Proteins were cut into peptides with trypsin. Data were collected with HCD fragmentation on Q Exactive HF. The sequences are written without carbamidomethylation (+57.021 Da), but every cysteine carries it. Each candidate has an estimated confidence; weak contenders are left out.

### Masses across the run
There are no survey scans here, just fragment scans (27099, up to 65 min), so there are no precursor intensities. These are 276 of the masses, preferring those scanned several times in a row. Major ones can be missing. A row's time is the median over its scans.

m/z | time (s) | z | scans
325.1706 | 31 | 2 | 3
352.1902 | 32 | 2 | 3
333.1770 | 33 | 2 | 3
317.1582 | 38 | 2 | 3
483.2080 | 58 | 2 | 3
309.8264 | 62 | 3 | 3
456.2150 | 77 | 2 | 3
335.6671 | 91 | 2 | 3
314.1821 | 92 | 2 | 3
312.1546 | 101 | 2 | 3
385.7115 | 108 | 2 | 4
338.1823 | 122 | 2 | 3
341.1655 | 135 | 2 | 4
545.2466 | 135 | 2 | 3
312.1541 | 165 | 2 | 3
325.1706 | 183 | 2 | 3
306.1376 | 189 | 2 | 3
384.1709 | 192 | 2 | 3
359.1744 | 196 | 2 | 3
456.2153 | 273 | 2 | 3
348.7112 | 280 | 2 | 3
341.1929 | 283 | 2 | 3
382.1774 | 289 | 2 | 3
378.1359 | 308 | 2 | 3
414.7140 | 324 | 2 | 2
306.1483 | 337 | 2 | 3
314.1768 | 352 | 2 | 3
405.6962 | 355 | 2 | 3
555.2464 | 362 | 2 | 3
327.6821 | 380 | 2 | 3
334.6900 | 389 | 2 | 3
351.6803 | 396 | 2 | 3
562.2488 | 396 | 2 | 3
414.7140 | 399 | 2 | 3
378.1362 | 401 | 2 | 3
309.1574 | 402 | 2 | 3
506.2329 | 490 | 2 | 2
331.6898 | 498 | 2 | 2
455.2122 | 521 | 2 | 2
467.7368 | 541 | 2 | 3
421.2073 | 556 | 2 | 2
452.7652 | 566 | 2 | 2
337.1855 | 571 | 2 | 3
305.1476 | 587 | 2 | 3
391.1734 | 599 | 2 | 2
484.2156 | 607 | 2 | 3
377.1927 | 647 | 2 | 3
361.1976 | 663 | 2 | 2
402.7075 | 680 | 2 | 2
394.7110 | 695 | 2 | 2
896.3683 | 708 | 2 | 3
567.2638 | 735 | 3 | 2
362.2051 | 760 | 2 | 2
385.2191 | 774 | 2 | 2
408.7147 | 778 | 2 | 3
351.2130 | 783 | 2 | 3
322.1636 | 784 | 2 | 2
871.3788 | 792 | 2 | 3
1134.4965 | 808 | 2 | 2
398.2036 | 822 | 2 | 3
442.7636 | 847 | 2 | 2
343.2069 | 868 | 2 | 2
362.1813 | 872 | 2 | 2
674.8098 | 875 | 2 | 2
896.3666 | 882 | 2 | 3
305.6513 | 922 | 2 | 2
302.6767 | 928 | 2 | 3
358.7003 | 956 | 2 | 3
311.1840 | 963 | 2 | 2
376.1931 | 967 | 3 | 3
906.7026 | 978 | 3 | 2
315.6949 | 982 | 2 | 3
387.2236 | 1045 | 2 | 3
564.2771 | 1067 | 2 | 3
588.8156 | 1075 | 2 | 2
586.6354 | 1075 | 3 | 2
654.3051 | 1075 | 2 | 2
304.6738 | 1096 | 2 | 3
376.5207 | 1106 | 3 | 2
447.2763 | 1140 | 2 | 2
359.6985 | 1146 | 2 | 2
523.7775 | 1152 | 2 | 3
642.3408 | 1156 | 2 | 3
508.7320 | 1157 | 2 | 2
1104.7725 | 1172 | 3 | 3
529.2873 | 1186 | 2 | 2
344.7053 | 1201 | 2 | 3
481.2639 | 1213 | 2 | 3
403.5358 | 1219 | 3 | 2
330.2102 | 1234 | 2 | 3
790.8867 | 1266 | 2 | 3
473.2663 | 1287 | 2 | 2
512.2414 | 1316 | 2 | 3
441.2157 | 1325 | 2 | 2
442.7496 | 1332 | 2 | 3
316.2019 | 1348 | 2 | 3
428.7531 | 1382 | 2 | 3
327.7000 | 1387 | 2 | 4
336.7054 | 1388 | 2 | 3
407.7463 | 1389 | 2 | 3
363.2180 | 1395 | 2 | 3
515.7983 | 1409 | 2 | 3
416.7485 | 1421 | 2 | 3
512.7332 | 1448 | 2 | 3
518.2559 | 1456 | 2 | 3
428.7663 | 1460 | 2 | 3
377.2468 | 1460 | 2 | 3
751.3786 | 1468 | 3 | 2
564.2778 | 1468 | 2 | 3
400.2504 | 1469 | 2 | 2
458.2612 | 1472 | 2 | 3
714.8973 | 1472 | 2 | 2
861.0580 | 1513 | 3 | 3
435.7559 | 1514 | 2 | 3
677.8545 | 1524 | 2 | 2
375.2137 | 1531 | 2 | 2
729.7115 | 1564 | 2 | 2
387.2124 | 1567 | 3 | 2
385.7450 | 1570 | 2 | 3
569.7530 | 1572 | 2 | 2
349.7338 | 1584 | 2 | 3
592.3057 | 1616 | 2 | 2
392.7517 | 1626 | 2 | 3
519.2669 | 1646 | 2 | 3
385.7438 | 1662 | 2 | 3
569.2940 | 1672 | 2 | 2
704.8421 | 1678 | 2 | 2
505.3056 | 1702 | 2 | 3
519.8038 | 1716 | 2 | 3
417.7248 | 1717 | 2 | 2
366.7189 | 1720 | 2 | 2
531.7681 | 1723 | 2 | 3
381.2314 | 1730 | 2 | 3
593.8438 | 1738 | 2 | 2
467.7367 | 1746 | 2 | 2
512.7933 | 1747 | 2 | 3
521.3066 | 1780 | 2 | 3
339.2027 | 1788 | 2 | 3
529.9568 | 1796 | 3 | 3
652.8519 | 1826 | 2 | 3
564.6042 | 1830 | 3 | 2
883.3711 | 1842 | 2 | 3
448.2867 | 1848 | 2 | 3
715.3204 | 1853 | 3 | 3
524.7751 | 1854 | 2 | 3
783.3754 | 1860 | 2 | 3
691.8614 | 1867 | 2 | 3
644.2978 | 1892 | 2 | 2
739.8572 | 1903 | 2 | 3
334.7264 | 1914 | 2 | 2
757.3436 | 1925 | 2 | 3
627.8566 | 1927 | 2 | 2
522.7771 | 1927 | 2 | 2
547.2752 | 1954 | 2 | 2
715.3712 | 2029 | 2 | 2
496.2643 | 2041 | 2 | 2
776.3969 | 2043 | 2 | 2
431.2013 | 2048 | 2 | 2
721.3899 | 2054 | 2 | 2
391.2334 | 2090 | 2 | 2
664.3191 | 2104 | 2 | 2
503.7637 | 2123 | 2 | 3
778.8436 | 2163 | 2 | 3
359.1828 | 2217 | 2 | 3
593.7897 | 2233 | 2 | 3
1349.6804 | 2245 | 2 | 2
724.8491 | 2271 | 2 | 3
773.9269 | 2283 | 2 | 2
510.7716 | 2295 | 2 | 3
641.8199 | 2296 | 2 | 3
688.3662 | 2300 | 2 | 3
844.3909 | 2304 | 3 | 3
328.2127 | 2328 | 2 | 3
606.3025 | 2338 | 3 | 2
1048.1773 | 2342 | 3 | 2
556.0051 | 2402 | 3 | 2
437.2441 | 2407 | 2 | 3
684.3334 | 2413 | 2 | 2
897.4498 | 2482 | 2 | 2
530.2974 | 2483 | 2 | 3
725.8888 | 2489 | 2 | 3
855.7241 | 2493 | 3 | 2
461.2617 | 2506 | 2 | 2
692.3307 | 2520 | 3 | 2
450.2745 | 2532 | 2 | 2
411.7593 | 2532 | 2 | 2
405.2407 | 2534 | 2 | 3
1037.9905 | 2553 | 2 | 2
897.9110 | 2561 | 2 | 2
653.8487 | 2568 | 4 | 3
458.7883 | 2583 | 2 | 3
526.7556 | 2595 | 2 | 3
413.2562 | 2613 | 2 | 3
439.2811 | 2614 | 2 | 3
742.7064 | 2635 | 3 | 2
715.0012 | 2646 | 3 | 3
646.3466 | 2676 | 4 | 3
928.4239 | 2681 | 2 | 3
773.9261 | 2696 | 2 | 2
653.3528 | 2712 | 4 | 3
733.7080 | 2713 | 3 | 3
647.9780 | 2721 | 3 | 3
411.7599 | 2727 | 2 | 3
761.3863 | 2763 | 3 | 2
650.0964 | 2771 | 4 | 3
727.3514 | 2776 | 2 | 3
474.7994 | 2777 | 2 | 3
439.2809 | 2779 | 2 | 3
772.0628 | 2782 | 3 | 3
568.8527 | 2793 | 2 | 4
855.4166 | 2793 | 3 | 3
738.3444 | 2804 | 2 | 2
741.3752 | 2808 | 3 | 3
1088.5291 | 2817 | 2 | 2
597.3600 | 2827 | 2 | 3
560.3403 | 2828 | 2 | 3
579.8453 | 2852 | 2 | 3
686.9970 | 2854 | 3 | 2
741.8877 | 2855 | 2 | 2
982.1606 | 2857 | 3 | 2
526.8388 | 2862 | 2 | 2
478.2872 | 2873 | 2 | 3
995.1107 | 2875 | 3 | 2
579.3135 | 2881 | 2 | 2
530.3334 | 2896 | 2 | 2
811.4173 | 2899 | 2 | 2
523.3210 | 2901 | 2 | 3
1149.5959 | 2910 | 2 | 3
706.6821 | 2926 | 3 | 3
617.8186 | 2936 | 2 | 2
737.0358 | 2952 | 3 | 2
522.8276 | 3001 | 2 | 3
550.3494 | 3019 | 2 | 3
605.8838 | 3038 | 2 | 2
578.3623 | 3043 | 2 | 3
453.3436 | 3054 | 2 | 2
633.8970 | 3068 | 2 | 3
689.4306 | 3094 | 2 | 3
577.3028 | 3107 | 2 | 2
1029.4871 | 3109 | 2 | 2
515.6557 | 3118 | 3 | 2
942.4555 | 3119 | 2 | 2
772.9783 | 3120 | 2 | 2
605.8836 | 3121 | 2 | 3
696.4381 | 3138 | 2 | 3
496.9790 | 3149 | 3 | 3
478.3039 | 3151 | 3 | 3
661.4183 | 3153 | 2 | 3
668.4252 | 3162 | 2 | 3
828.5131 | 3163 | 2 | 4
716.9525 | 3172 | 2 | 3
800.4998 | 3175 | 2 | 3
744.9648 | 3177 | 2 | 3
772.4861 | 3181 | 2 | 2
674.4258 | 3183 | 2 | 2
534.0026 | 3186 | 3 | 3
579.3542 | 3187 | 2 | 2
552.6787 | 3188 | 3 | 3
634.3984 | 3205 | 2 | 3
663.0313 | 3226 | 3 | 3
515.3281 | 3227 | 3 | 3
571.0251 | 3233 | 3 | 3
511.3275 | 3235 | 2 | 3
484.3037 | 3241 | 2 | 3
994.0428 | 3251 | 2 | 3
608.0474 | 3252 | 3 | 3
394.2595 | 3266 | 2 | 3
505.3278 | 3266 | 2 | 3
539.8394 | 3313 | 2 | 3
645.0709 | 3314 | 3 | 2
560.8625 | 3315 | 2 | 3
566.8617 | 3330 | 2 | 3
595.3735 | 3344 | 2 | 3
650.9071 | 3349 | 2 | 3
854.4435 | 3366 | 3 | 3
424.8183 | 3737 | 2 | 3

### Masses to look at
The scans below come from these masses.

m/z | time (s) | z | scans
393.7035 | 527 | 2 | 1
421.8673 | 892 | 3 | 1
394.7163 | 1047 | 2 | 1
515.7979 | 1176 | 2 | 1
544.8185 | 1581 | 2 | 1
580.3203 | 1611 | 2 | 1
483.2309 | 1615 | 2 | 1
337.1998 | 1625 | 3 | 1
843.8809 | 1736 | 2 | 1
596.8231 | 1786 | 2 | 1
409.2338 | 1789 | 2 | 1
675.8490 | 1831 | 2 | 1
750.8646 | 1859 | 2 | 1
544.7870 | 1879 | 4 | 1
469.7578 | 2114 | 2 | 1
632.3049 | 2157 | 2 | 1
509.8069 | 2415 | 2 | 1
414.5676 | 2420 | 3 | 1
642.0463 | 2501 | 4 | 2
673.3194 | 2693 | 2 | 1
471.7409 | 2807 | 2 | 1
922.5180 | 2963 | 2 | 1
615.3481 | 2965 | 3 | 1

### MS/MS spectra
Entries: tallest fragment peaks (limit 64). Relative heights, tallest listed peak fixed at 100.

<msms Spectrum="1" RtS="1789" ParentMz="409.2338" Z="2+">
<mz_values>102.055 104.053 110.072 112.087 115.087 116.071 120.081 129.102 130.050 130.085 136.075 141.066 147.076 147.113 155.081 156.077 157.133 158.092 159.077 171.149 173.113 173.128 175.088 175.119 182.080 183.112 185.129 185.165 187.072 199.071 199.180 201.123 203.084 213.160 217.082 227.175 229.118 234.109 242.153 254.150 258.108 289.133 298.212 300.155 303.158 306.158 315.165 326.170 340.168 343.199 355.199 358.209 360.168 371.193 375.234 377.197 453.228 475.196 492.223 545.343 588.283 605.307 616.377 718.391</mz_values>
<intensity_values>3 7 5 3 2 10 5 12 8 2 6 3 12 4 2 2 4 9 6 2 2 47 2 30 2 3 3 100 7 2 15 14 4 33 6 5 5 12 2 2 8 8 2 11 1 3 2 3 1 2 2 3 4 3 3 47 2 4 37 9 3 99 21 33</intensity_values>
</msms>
Fragment annotation:
  175.12 y1 +R
  306.16 y2 +M
  377.20 y3 +A
  492.22 y4 +D
  605.31 y5 +L
  303.16 y5^2
  718.39 y6 +L
  213.16 b2 +VL
  158.09 y1-17
  289.13 y2-17
  360.17 y3-17
  475.20 y4-17
  588.28 y5-17
  185.17 a2
  159.08 DA-28 internal
  175.09 AM-28 internal
  187.07 DA internal
  199.18 LL-28 internal
  201.12 LD-28 internal
  203.08 AM internal
  227.18 LL internal
  229.12 LD internal
  300.16 LDA internal
  104.05 Imm-M
  112.09 Imm-R-17
Best match: VLLDAMR
Reliability: 99%

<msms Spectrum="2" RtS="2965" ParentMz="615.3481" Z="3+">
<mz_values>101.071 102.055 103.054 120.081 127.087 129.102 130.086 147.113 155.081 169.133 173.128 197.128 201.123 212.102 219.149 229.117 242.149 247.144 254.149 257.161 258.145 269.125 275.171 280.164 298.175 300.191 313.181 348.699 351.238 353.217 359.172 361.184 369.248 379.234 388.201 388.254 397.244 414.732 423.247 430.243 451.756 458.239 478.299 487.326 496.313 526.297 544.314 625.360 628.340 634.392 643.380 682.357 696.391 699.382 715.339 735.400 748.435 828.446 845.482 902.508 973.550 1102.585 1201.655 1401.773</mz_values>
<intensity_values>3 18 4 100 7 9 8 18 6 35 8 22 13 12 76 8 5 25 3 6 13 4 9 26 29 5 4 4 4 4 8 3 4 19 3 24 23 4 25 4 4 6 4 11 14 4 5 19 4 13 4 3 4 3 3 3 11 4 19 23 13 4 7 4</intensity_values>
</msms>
Fragment annotation:
  147.11 y1 +K
  275.17 y2 +Q
  388.25 y3 +L
  487.33 y4 +V
  634.39 y5 +F
  748.44 y6 +N
  845.48 y7 +P
  423.25 y7^2
  902.51 y8 +G
  451.76 y8^2
  973.55 y9 +A
  1102.59 y10 +E
  1201.66 y11 +V
  1401.77 y13 +TV
  247.14 b2 +FV
  544.31 b5 +PVT
  643.38 b6 +V
  129.10 y1-18
  130.09 y1-17
  257.16 y2-18
  258.15 y2-17
  414.73 y7-17^2
  526.30 b5-18
  219.15 a2
  127.09 GP-28 internal
  155.08 GP internal
  169.13 VP-28 internal
  173.13 VT-28 internal
  197.13 VP internal
  201.12 VT internal
  212.10 PN internal
  229.12 VE internal
  242.15 LQ internal
  269.13 GPN internal
  280.16 PVT-18 internal
  298.18 PVT internal
  300.19 VTV internal
  359.17 PNF internal
  361.18 NFV internal
  397.24 VPVT internal
  458.24 PNFV internal
  496.31 PVTVV internal
  699.38 PNFVLQ internal
  101.07 Imm-Q
  102.06 Imm-E
  120.08 Imm-F
Best match: FVPVTVVEAGPNFVLQK
Reliability: 99%

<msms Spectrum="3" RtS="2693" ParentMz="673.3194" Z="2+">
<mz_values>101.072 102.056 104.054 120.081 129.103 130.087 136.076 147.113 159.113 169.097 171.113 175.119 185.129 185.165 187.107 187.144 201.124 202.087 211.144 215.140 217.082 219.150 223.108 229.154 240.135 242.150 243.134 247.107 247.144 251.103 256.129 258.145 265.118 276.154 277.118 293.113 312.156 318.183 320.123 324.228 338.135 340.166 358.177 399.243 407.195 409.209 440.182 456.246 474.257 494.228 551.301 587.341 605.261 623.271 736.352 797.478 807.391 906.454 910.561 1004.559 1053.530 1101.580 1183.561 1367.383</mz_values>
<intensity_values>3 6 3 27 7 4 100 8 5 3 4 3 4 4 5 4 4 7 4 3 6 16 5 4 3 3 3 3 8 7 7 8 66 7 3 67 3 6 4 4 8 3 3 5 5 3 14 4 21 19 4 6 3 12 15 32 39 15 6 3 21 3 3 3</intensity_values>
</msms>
Fragment annotation:
  147.11 y1 +K
  276.15 y2 +E
  407.20 y3 +M
  494.23 y4 +S
  623.27 y5 +E
  736.35 y6 +L
  807.39 y7 +A
  906.45 y8 +V
  1053.53 y9 +F
  293.11 b2 +YE
  440.18 b3 +F
  129.10 y1-18
  130.09 y1-17
  258.15 y2-18
  605.26 y5-18
  265.12 a2
  171.11 VA internal
  185.13 AL internal
  215.14 LE-28 internal
  217.08 ES internal
  219.15 FV-28 internal
  243.13 LE internal
  247.14 FV internal
  277.12 EF internal
  318.18 FVA internal
  102.06 Imm-E
  104.05 Imm-M
  120.08 Imm-F
  136.08 Imm-Y
Best match: YEFVALESMEK
Reliability: 99%

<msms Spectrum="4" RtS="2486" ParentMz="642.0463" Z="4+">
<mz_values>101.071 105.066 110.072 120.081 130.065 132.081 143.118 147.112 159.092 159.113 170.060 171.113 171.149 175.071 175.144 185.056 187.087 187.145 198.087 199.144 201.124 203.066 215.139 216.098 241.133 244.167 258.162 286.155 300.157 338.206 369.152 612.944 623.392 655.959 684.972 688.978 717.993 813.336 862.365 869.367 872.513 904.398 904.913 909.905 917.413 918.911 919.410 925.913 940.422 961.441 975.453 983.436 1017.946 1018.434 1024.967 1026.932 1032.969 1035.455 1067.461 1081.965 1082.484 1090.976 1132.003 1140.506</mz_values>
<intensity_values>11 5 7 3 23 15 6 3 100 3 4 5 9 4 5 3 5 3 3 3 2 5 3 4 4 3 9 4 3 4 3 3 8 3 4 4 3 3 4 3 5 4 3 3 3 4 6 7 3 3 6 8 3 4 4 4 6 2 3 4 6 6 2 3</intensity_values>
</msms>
Fragment annotation: nothing assigned
Best match: none found

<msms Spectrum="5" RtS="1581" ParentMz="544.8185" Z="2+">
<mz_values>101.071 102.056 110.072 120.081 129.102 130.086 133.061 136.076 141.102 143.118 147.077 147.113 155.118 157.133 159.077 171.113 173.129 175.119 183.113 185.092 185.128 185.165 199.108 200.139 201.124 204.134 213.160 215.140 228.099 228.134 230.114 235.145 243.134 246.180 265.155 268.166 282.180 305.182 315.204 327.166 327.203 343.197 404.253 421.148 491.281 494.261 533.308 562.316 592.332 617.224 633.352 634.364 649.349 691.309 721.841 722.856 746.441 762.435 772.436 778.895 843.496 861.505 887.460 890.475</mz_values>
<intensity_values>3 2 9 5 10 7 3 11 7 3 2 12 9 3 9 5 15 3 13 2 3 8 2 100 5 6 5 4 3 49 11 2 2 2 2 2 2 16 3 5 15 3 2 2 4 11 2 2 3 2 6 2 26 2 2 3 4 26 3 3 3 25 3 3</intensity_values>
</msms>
Fragment annotation:
  147.11 y1 +K
  204.13 y2 +G
  305.18 y3 +T
  404.25 y4 +V
  491.28 y5 +S
  592.33 y6 +T
  649.35 y7 +G
  762.44 y8 +I
  861.51 y9 +V
  228.13 b2 +NI
  327.20 b3 +V
  129.10 y1-18
  130.09 y1-17
  843.50 y9-18
  200.14 a2
  143.12 IG-28 internal
  159.08 GT internal
  171.11 IG internal
  173.13 VT-28 internal
  183.11 VT-18 internal
  185.17 IV-28 internal
  201.12 VT internal
  213.16 IV internal
Best match: NIVIGTSVTGK
Reliability: 99%

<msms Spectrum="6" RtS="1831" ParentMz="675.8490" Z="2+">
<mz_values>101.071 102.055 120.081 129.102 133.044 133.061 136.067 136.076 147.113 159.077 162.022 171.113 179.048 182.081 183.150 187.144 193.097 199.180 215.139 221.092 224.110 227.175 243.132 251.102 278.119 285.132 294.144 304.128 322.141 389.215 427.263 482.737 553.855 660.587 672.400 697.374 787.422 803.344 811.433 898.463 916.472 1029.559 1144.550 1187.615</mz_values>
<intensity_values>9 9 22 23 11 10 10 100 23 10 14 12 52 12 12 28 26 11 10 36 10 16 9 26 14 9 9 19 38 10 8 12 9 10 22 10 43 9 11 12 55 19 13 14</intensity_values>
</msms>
Fragment annotation:
  147.11 y1 +K
  672.40 y6
  787.42 y7 +D
  916.47 y8 +E
  1029.56 y9 +L
  1187.62 y11 +GT
  221.09 b2 +YG
  322.14 b3 +T
  129.10 y1-18
  427.26 y4-18
  898.46 y8-18
  304.13 b3-18
  193.10 a2
  294.14 a3
  159.08 GT internal
  171.11 GI internal
  187.14 TL-28 internal
  215.14 TL internal
  243.13 LE internal
  101.07 Imm-Q
  102.06 Imm-E
  136.08 Imm-Y
Best match: YGTLEDVQQGIK
Reliability: 99%

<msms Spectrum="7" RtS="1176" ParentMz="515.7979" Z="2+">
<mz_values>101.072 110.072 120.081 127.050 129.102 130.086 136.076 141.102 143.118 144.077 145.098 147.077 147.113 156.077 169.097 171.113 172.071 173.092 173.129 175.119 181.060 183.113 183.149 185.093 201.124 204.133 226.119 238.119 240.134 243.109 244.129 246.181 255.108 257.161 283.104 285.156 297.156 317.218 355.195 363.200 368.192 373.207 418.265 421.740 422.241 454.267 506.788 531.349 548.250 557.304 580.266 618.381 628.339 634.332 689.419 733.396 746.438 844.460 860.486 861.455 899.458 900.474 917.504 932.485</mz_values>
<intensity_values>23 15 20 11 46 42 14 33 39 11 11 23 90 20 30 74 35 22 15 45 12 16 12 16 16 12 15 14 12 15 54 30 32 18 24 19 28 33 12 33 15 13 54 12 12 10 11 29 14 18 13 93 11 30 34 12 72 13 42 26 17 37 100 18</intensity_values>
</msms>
Fragment annotation:
  147.11 y1 +K
  246.18 y2 +V
  317.22 y3 +A
  418.27 y4 +T
  531.35 y5 +I
  618.38 y6 +S
  689.42 y7 +A
  746.44 y8 +G
  860.49 y9 +N
  917.50 y10 +G
  171.11 b2 +LG
  285.16 b3 +N
  129.10 y1-18
  130.09 y1-17
  421.74 y9-18^2
  900.47 y10-17
  143.12 a2
  257.16 a3
  506.79 parent-18^2
  144.08 GN-28 internal
  145.10 TA-28 internal
  172.07 GN internal
  173.09 TA internal
  173.13 SI-28 internal
  183.11 SI-18 internal
  201.12 SI internal
  243.11 NGA internal
  373.21 ASIT internal
  422.24 y9-18^2 iso1
Best match: LGNGASITAVK
Reliability: 99%

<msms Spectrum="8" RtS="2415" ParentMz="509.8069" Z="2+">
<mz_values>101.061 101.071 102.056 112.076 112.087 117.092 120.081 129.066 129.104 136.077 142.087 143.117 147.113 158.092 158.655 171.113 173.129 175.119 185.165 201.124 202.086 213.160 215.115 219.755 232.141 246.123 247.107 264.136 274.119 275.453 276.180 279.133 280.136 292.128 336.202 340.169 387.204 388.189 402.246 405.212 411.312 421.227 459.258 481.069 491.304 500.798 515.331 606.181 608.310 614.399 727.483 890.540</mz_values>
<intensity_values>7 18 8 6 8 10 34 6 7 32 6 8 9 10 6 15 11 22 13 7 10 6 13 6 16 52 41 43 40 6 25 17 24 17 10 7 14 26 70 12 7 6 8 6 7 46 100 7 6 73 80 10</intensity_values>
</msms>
Fragment annotation:
  175.12 y1 +R
  232.14 y2 +G
  402.25 y4 +GL
  515.33 y5 +I
  614.40 y6 +V
  727.48 y7 +L
  890.54 y8 +Y
  292.13 b2 +QY
  405.21 b3 +L
  158.09 y1-17
  215.12 y2-17
  274.12 b2-18
  387.20 b3-18
  388.19 b3-17
  101.07 a1
  264.14 a2
  500.80 parent-18^2
  143.12 IG-28 internal
  171.11 IG internal
  185.17 LV-28 internal
  213.16 LV internal
  112.09 Imm-R-17
  136.08 Imm-Y
Best match: QYLVIGLGR
Reliability: 99%

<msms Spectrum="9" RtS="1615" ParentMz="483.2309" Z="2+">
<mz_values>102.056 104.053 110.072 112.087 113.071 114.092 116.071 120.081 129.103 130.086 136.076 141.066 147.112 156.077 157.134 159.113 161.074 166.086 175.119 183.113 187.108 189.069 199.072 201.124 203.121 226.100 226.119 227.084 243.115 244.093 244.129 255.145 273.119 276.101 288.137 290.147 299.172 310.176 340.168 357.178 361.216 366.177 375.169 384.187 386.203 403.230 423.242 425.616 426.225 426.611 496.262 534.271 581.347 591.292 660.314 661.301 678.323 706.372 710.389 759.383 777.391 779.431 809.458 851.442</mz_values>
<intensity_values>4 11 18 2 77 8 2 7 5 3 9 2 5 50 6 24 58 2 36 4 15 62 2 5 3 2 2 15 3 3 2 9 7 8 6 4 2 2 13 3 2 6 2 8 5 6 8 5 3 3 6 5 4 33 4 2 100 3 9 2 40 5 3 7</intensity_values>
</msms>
Fragment annotation:
  175.12 y1 +R
  290.15 y2 +D
  403.23 y3 +I
  534.27 y4 +M
  591.29 y5 +G
  678.32 y6 +S
  777.39 y7 +V
  189.07 b2 +GM
  288.14 b3 +V
  375.17 b4 +S
  273.12 y2-17
  386.20 y3-17
  660.31 y6-18
  661.30 y6-17
  759.38 y7-18
  161.07 a2
  159.11 VS-28 internal
  187.11 VS internal
  226.12 VSG-18 internal
  244.13 VSG internal
  276.10 SGM internal
  104.05 Imm-M
  112.09 Imm-R-17
Best match: GMVSGMIDR
Reliability: 99%

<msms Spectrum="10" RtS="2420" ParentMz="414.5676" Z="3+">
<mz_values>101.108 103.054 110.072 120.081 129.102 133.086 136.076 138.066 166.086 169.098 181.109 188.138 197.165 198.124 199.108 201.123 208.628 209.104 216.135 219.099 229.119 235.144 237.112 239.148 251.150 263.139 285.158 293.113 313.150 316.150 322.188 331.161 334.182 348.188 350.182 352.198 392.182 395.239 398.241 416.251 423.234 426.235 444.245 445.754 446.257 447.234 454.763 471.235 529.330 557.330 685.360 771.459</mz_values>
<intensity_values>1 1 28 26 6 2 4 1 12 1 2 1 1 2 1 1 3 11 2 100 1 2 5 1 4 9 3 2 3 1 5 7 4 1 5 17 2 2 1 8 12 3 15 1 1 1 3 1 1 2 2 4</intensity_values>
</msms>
Fragment annotation:
  166.09 y1 +F
  263.14 y2 +P
  471.24 y4 +HA
  685.36 y6 +TL
  216.14 b2 +KS
  331.16 b3 +D
  444.25 b4 +I
  557.33 b5 +I
  771.46 b7 +TL
  454.76 b8^2 +H
  198.12 b2-18
  199.11 b2-17
  313.15 b3-18
  426.24 b4-18
  445.75 b8-18^2
  101.11 a1
  188.14 a2
  416.25 a4
  316.15 SDI internal
  322.19 LHA internal
  352.20 TLH internal
  423.23 TLHA internal
  110.07 Imm-H
  120.08 Imm-F
  446.26 b8-18^2 iso1
Best match: KSDIITLHAPF
Reliability: 99%

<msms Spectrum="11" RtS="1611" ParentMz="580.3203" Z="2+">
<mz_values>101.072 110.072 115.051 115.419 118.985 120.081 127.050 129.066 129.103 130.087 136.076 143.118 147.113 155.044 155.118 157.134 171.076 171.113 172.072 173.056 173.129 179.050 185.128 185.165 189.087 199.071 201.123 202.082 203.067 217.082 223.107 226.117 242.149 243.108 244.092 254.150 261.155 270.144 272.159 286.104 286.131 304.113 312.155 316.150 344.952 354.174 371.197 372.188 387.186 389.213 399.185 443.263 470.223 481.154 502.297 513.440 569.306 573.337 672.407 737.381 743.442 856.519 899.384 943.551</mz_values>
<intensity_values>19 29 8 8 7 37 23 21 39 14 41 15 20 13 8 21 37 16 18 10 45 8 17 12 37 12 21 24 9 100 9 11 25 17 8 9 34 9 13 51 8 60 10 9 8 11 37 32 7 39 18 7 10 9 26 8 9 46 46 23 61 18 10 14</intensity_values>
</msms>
Fragment annotation:
  147.11 y1 +K
  261.16 y2 +N
  389.21 y3 +Q
  502.30 y4 +I
  573.34 y5 +A
  672.41 y6 +V
  743.44 y7 +A
  856.52 y8 +L
  943.55 y9 +S
  217.08 b2 +TD
  304.11 b3 +S
  129.10 y1-18
  130.09 y1-17
  372.19 y3-17
  199.07 b2-18
  286.10 b3-18
  399.19 b4-18
  470.22 b5-18
  189.09 a2
  143.12 AV-28 internal
  157.13 LA-28 internal
  171.11 AV internal
  173.13 SL-28 internal
  185.13 LA internal
  201.12 SL internal
  203.07 DS internal
  242.15 IQ internal
  243.11 QN internal
  254.15 SLA-18 internal
  272.16 SLA internal
  316.15 DSL internal
  387.19 DSLA internal
  101.07 Imm-Q
Best match: TDSLAVAIQNK
Reliability: 99%

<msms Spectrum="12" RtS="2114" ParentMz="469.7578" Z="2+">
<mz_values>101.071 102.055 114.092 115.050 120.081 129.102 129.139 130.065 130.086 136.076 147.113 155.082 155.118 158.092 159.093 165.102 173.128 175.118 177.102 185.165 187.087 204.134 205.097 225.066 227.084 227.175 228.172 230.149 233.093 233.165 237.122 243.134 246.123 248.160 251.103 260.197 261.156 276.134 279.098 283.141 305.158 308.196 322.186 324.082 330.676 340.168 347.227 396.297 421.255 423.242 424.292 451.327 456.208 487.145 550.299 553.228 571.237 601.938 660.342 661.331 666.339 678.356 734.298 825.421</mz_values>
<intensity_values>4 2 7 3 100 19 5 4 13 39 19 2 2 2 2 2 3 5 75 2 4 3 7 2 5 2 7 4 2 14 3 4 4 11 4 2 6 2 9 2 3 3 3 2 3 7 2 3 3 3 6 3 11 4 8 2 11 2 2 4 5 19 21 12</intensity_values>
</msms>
Fragment annotation:
  175.12 y1 +R
  322.19 y2 +F
  421.26 y3 +V
  550.30 y4 +E
  678.36 y5 +Q
  825.42 y6 +F
  261.16 b2 +IF
  158.09 y1-17
  305.16 y2-17
  660.34 y5-18
  661.33 y5-17
  330.68 y5-18^2
  233.17 a2
  101.07 Imm-Q
  102.06 Imm-E
  120.08 Imm-F
Best match: IFQEVFR
Reliability: 99%

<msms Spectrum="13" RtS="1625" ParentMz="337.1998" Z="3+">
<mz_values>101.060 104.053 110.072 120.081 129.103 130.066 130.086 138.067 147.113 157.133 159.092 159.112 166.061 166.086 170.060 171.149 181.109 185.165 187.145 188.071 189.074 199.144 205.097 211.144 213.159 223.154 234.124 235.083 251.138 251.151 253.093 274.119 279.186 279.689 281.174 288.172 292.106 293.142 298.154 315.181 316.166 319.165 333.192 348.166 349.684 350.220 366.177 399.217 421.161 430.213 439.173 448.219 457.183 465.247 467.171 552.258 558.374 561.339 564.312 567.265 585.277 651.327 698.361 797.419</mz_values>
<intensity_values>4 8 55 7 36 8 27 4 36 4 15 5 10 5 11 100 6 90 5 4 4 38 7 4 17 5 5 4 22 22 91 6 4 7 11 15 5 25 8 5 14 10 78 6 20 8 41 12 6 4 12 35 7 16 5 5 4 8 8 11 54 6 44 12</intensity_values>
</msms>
Fragment annotation:
  147.11 y1 +K
  333.19 y2 +W
  448.22 y3 +D
  585.28 y4 +H
  293.14 y4^2
  698.36 y5 +I
  349.68 y5^2
  399.22 y6^2 +V
  213.16 b2 +IV
  129.10 y1-18
  130.09 y1-17
  315.18 y2-18
  316.17 y2-17
  430.21 y3-18
  567.27 y4-18
  185.17 a2
  171.15 VV-28 internal
  199.14 VV internal
  223.15 IH-28 internal
  251.15 IH internal
  253.09 HD internal
  350.22 VIH internal
  366.18 IHD internal
  439.17 HDW internal
  465.25 VIHD internal
  552.26 IHDW internal
  110.07 Imm-H
  159.09 Imm-W
Best match: IVVIHDWK
Reliability: 99%

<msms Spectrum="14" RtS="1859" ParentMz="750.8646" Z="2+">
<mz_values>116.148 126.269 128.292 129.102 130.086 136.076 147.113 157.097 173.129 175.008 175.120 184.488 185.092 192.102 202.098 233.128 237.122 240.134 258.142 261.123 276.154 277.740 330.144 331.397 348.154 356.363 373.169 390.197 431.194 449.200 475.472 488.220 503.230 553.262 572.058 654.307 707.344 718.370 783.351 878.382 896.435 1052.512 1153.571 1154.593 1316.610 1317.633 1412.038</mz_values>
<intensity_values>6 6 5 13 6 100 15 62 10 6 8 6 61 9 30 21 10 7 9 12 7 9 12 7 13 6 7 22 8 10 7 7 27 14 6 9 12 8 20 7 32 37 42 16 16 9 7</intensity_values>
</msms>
Fragment annotation:
  147.11 y1 +K
  276.15 y2 +E
  390.20 y3 +N
  553.26 y4 +Y
  654.31 y5 +T
  783.35 y6 +E
  896.44 y7 +I
  1052.51 y9 +GV
  1153.57 y10 +T
  707.34 y12^2 +PY
  185.09 b2 +SP
  348.15 b3 +Y
  449.20 b4 +T
  718.37 b7 +GVI
  129.10 y1-18
  130.09 y1-17
  258.14 y2-18
  373.17 y3-17
  330.14 b3-18
  431.19 b4-18
  488.22 b5-18
  157.10 a2
  233.13 PY-28 internal
  261.12 PY internal
  136.08 Imm-Y
Best match: SPYTGVIETYNEK
Reliability: 99%

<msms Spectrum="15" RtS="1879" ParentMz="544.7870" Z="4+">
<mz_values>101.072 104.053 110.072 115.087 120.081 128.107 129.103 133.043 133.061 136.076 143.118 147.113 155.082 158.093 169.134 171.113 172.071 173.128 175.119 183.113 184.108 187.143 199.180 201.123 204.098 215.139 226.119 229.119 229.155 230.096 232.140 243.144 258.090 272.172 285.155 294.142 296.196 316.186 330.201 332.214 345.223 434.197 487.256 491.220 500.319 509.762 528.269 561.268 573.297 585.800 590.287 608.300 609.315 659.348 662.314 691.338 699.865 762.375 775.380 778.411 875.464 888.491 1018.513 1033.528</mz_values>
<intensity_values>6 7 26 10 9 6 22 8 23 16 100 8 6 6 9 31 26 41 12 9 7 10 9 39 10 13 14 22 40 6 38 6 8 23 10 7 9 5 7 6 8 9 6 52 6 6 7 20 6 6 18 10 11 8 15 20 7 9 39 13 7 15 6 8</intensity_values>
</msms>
Fragment annotation:
  175.12 y1 +R
  232.14 y2 +G
  434.20 y4 +SD
  491.22 y5 +G
  590.29 y6 +V
  691.34 y7 +T
  762.38 y8 +A
  875.46 y9 +L
  1033.53 y11 +GT
  585.80 y12^2 +H
  171.11 b2 +AV
  285.16 b3 +N
  158.09 y1-17
  143.12 a2
  110.07 Imm-H
  120.08 Imm-F
Best match: AVNGIAFHPVHGTLATVGSDGR
Reliability: 99%

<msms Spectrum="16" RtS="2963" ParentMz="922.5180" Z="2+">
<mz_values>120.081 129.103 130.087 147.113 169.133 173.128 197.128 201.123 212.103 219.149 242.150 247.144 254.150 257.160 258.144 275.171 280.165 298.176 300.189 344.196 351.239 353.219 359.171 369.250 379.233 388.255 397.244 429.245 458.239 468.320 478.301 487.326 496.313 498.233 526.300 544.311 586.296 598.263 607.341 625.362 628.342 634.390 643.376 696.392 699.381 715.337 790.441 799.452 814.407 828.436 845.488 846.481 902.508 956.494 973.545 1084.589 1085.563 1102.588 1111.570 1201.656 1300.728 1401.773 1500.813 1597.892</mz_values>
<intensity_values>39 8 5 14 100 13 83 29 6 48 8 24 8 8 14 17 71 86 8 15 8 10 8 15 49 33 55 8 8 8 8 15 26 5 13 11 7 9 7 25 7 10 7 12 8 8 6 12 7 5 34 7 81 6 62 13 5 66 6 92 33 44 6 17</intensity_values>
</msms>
The same neutral mass as scan 2, in a different charge state and at about the same time. Shared peaks include scan 2's y4, y5, y7, y8, y9, y10, y11 and y13.
Fragment annotation:
  147.11 y1 +K
  275.17 y2 +Q
  388.26 y3 +L
  487.33 y4 +V
  634.39 y5 +F
  845.49 y7 +PN
  902.51 y8 +G
  973.55 y9 +A
  1102.59 y10 +E
  1201.66 y11 +V
  1300.73 y12 +V
  1401.77 y13 +T
  1597.89 y15 +PV
  799.45 y15^2
  247.14 b2 +FV
  344.20 b3 +P
  544.31 b5 +VT
  643.38 b6 +V
  129.10 y1-18
  130.09 y1-17
  257.16 y2-18
  258.14 y2-17
  1085.56 y10-17
  790.44 y15-18^2
  526.30 b5-18
  219.15 a2
  169.13 VP-28 internal
  173.13 VT-28 internal
  197.13 VP internal
  201.12 VT internal
  212.10 PN internal
  242.15 LQ internal
  280.17 PVT-18 internal
  298.18 PVT internal
  300.19 VTV internal
  359.17 PNF internal
  397.24 VPVT internal
  458.24 PNFV internal
  496.31 PVTVV internal
  699.38 PNFVLQ internal
  120.08 Imm-F
Best match: FVPVTVVEAGPNFVLQK
Reliability: 99%

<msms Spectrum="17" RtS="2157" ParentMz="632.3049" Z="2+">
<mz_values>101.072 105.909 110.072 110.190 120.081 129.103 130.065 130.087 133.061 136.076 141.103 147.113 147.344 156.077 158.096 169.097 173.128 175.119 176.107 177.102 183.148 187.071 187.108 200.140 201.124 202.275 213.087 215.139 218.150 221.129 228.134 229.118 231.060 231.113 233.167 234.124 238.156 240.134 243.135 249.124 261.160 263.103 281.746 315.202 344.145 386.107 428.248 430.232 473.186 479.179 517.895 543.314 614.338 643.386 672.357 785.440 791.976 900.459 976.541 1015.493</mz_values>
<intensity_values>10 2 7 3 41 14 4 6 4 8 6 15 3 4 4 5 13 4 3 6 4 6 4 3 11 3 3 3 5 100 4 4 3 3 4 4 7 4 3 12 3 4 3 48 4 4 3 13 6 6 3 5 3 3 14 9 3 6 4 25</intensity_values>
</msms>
Fragment annotation:
  147.11 y1 +K
  218.15 y2 +A
  315.20 y3 +P
  430.23 y4 +D
  543.31 y5 +I
  672.36 y6 +E
  785.44 y7 +I
  900.46 y8 +D
  1015.49 y9 +D
  249.12 b2 +TF
  479.18 b4 +DD
  129.10 y1-18
  130.09 y1-17
  200.14 y2-18
  201.12 y2-17
  231.11 b2-18
  221.13 a2
  141.10 PA-28 internal
  169.10 PA internal
  213.09 DP internal
  215.14 IE-28 internal
  229.12 DI internal
  231.06 DD internal
  243.14 IE internal
  263.10 FD internal
  344.15 DDI internal
  473.19 DDIE internal
  120.08 Imm-F
Best match: TFDDIEIDPAK
Reliability: 90%

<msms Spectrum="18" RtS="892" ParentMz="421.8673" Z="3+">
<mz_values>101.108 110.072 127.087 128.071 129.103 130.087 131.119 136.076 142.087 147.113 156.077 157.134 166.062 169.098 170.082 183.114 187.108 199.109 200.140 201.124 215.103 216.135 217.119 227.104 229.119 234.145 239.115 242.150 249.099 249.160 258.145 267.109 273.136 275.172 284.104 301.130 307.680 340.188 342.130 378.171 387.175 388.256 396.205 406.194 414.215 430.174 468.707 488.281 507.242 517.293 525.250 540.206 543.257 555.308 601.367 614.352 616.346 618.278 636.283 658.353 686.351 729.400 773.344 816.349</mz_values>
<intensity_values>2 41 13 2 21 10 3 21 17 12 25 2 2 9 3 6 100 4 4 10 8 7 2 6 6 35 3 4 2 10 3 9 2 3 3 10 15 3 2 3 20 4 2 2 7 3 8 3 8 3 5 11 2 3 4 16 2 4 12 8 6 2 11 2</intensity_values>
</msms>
Fragment annotation:
  147.11 y1 +K
  234.15 y2 +S
  406.19 y4 +GD
  507.24 y5 +T
  636.28 y6 +E
  773.34 y7 +H
  387.18 y7^2
  468.71 y8^2 +Y
  525.25 y9^2 +L
  215.10 b2 +DV
  129.10 y1-18
  130.09 y1-17
  216.14 y2-18
  217.12 y2-17
  618.28 y6-18
  378.17 y7-18^2
  187.11 a2
  239.12 HE-28 internal
  249.10 HE-18 internal
  267.11 HE internal
  273.14 YH-28 internal
  301.13 YH internal
  414.22 LYH internal
  430.17 YHE internal
  543.26 LYHE internal
  101.11 Imm-K
  110.07 Imm-H
  136.08 Imm-Y
Best match: DVLYHETGDSK
Reliability: 99%

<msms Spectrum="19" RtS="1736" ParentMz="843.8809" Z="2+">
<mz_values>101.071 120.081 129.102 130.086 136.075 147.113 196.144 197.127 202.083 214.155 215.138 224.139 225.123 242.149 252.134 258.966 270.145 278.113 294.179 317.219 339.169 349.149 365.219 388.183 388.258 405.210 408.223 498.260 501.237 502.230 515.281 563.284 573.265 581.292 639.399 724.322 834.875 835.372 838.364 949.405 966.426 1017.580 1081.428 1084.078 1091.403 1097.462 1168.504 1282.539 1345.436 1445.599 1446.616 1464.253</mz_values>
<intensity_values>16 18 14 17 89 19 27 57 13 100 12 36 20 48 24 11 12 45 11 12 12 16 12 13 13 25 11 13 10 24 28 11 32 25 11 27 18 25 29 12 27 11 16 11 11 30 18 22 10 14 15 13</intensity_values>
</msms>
Fragment annotation:
  147.11 y1 +K
  294.18 y2 +F
  408.22 y3 +N
  724.32 y6 +SND
  838.36 y7 +N
  966.43 y8 +Q
  1097.46 y9 +M
  1168.50 y10 +A
  1282.54 y11 +N
  1445.60 y12 +Y
  242.15 b2 +QL
  405.21 b3 +Y
  129.10 y1-18
  130.09 y1-17
  949.41 y8-17
  224.14 b2-18
  225.12 b2-17
  388.18 b3-17
  501.24 b4-18
  502.23 b4-17
  573.27 b5-17
  101.07 a1
  214.16 a2
  834.88 parent-18^2
  835.37 parent-17^2
  278.11 YN internal
  349.15 YNA internal
  120.08 Imm-F
  136.08 Imm-Y
Best match: QLYNAMQNSNDNFK
Reliability: 99%

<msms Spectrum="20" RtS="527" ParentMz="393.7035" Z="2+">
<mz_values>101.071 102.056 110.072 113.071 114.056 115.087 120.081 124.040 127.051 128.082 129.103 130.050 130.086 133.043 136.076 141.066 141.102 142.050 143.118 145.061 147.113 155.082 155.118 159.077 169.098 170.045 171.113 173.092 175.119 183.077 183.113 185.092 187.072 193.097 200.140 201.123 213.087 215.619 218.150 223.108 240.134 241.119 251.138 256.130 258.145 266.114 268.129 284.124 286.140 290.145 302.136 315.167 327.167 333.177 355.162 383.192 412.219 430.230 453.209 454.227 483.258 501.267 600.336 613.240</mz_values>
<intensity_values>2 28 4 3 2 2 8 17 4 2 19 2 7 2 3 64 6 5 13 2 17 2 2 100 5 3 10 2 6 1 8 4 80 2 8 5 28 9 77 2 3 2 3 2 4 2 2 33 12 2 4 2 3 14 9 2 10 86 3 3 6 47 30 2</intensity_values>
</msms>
Fragment annotation:
  147.11 y1 +K
  218.15 y2 +A
  333.18 y3 +D
  430.23 y4 +P
  215.62 y4^2
  501.27 y5 +A
  251.14 y5^2
  600.34 y6 +V
  187.07 b2 +GE
  286.14 b3 +V
  454.23 b5 +AP
  129.10 y1-18
  130.09 y1-17
  200.14 y2-18
  201.12 y2-17
  315.17 y3-18
  412.22 y4-18
  483.26 y5-18
  268.13 b3-18
  159.08 a2
  258.15 a3
  141.10 AP-28 internal
  143.12 VA-28 internal
  169.10 AP internal
  171.11 VA internal
  185.09 PD-28 internal
  213.09 PD internal
  284.12 APD internal
  355.16 APDA internal
  383.19 VAPD internal
  102.06 Imm-E
Best match: GEVAPDAK
Reliability: 99%

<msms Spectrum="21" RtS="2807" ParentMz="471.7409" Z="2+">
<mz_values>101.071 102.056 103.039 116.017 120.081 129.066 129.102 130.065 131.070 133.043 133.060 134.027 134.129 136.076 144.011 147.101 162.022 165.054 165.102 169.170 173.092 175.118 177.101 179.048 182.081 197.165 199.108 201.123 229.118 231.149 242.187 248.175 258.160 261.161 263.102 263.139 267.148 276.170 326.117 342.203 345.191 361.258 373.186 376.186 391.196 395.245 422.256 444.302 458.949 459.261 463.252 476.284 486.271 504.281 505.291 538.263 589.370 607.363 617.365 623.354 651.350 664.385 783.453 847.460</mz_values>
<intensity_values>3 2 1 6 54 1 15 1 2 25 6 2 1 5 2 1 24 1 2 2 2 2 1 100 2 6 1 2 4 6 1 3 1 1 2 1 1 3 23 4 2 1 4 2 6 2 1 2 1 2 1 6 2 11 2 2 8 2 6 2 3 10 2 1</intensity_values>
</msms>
Fragment annotation:
  179.05 y1 +C
  326.12 y2 +F
  276.17 b2 +KF
  391.20 b3 +D
  504.28 b4 +I
  617.37 b5 +I
  258.16 b2-18
  373.19 b3-18
  486.27 b4-18
  248.18 a2
  476.28 a4
  589.37 a5
  201.12 DI-28 internal
  229.12 DI internal
  261.16 IF internal
  263.10 FD internal
  342.20 DII internal
  376.19 FDI internal
  120.08 Imm-F
  133.04 Imm-C(cam)
Best match: KFDIIFC
Reliability: 95%

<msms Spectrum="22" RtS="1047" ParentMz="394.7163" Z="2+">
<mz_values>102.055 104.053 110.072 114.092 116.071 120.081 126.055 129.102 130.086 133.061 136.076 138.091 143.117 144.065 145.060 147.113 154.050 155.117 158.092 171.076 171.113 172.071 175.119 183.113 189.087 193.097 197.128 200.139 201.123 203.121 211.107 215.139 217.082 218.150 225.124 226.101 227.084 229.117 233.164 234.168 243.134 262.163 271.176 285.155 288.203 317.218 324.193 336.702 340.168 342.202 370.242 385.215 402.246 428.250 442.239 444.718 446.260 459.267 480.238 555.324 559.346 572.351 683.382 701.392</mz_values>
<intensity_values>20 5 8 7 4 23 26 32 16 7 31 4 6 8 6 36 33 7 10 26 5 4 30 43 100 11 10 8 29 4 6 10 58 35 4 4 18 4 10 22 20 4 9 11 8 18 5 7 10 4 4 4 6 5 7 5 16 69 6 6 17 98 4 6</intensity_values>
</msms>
Fragment annotation:
  175.12 y1 +R
  288.20 y2 +I
  402.25 y3 +N
  459.27 y4 +G
  572.35 y5 +L
  701.39 y6 +E
  217.08 b2 +SE
  158.09 y1-17
  271.18 y2-17
  385.22 y3-17
  442.24 y4-17
  555.32 y5-17
  683.38 y6-18
  189.09 a2
  285.16 LGN internal
  102.06 Imm-E
Best match: SELGNIR
Reliability: 99%

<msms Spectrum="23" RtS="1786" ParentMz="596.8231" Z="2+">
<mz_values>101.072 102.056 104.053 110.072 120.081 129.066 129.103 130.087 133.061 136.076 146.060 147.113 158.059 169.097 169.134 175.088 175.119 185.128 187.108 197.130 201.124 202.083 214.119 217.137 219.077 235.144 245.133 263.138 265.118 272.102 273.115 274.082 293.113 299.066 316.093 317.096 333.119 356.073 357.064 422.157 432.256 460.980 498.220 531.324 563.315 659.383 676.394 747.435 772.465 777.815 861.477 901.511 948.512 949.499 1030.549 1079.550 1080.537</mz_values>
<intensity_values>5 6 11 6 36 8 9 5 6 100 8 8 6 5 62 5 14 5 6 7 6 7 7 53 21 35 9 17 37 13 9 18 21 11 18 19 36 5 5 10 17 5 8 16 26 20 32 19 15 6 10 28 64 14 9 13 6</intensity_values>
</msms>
Fragment annotation:
  175.12 y1 +R
  563.32 y5
  676.39 y6 +L
  747.44 y7 +A
  861.48 y8 +N
  948.51 y9 +S
  1079.55 y10 +M
  245.13 b2 +LM
  217.14 a2
  104.05 Imm-M
Best match: LMSNALSTVTR
Reliability: 95%
Probable co-eluting peptide: YEELQVTVGR, charge 2, m/z 597.31; its peaks: b2 293.11, b3 422.16, y4 432.26, y5 531.32, y6 659.38, y7 772.47, y8 901.51, y9 1030.55

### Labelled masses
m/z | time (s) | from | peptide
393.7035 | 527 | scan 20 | GEVAPDAK
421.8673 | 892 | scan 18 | DVLYHETGDSK
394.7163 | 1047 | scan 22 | SELGNIR
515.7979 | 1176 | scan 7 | LGNGASITAVK
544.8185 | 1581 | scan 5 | NIVIGTSVTGK
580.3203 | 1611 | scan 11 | TDSLAVAIQNK
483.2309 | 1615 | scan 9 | GMVSGMIDR
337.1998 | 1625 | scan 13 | IVVIHDWK
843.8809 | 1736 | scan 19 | QLYNAMQNSNDNFK
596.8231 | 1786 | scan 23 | LMSNALSTVTR
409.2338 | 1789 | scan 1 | VLLDAMR
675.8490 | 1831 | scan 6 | YGTLEDVQQGIK
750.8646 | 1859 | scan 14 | SPYTGVIETYNEK
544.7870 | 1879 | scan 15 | AVNGIAFHPVHGTLATVGSDGR
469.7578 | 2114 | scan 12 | IFQEVFR
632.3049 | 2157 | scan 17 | TFDDIEIDPAK
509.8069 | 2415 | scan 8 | QYLVIGLGR
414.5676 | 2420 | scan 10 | KSDIITLHAPF
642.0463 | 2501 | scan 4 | unknown
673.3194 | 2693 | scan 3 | YEFVALESMEK
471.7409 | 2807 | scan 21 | KFDIIFC
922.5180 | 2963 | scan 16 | FVPVTVVEAGPNFVLQK
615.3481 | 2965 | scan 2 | FVPVTVVEAGPNFVLQK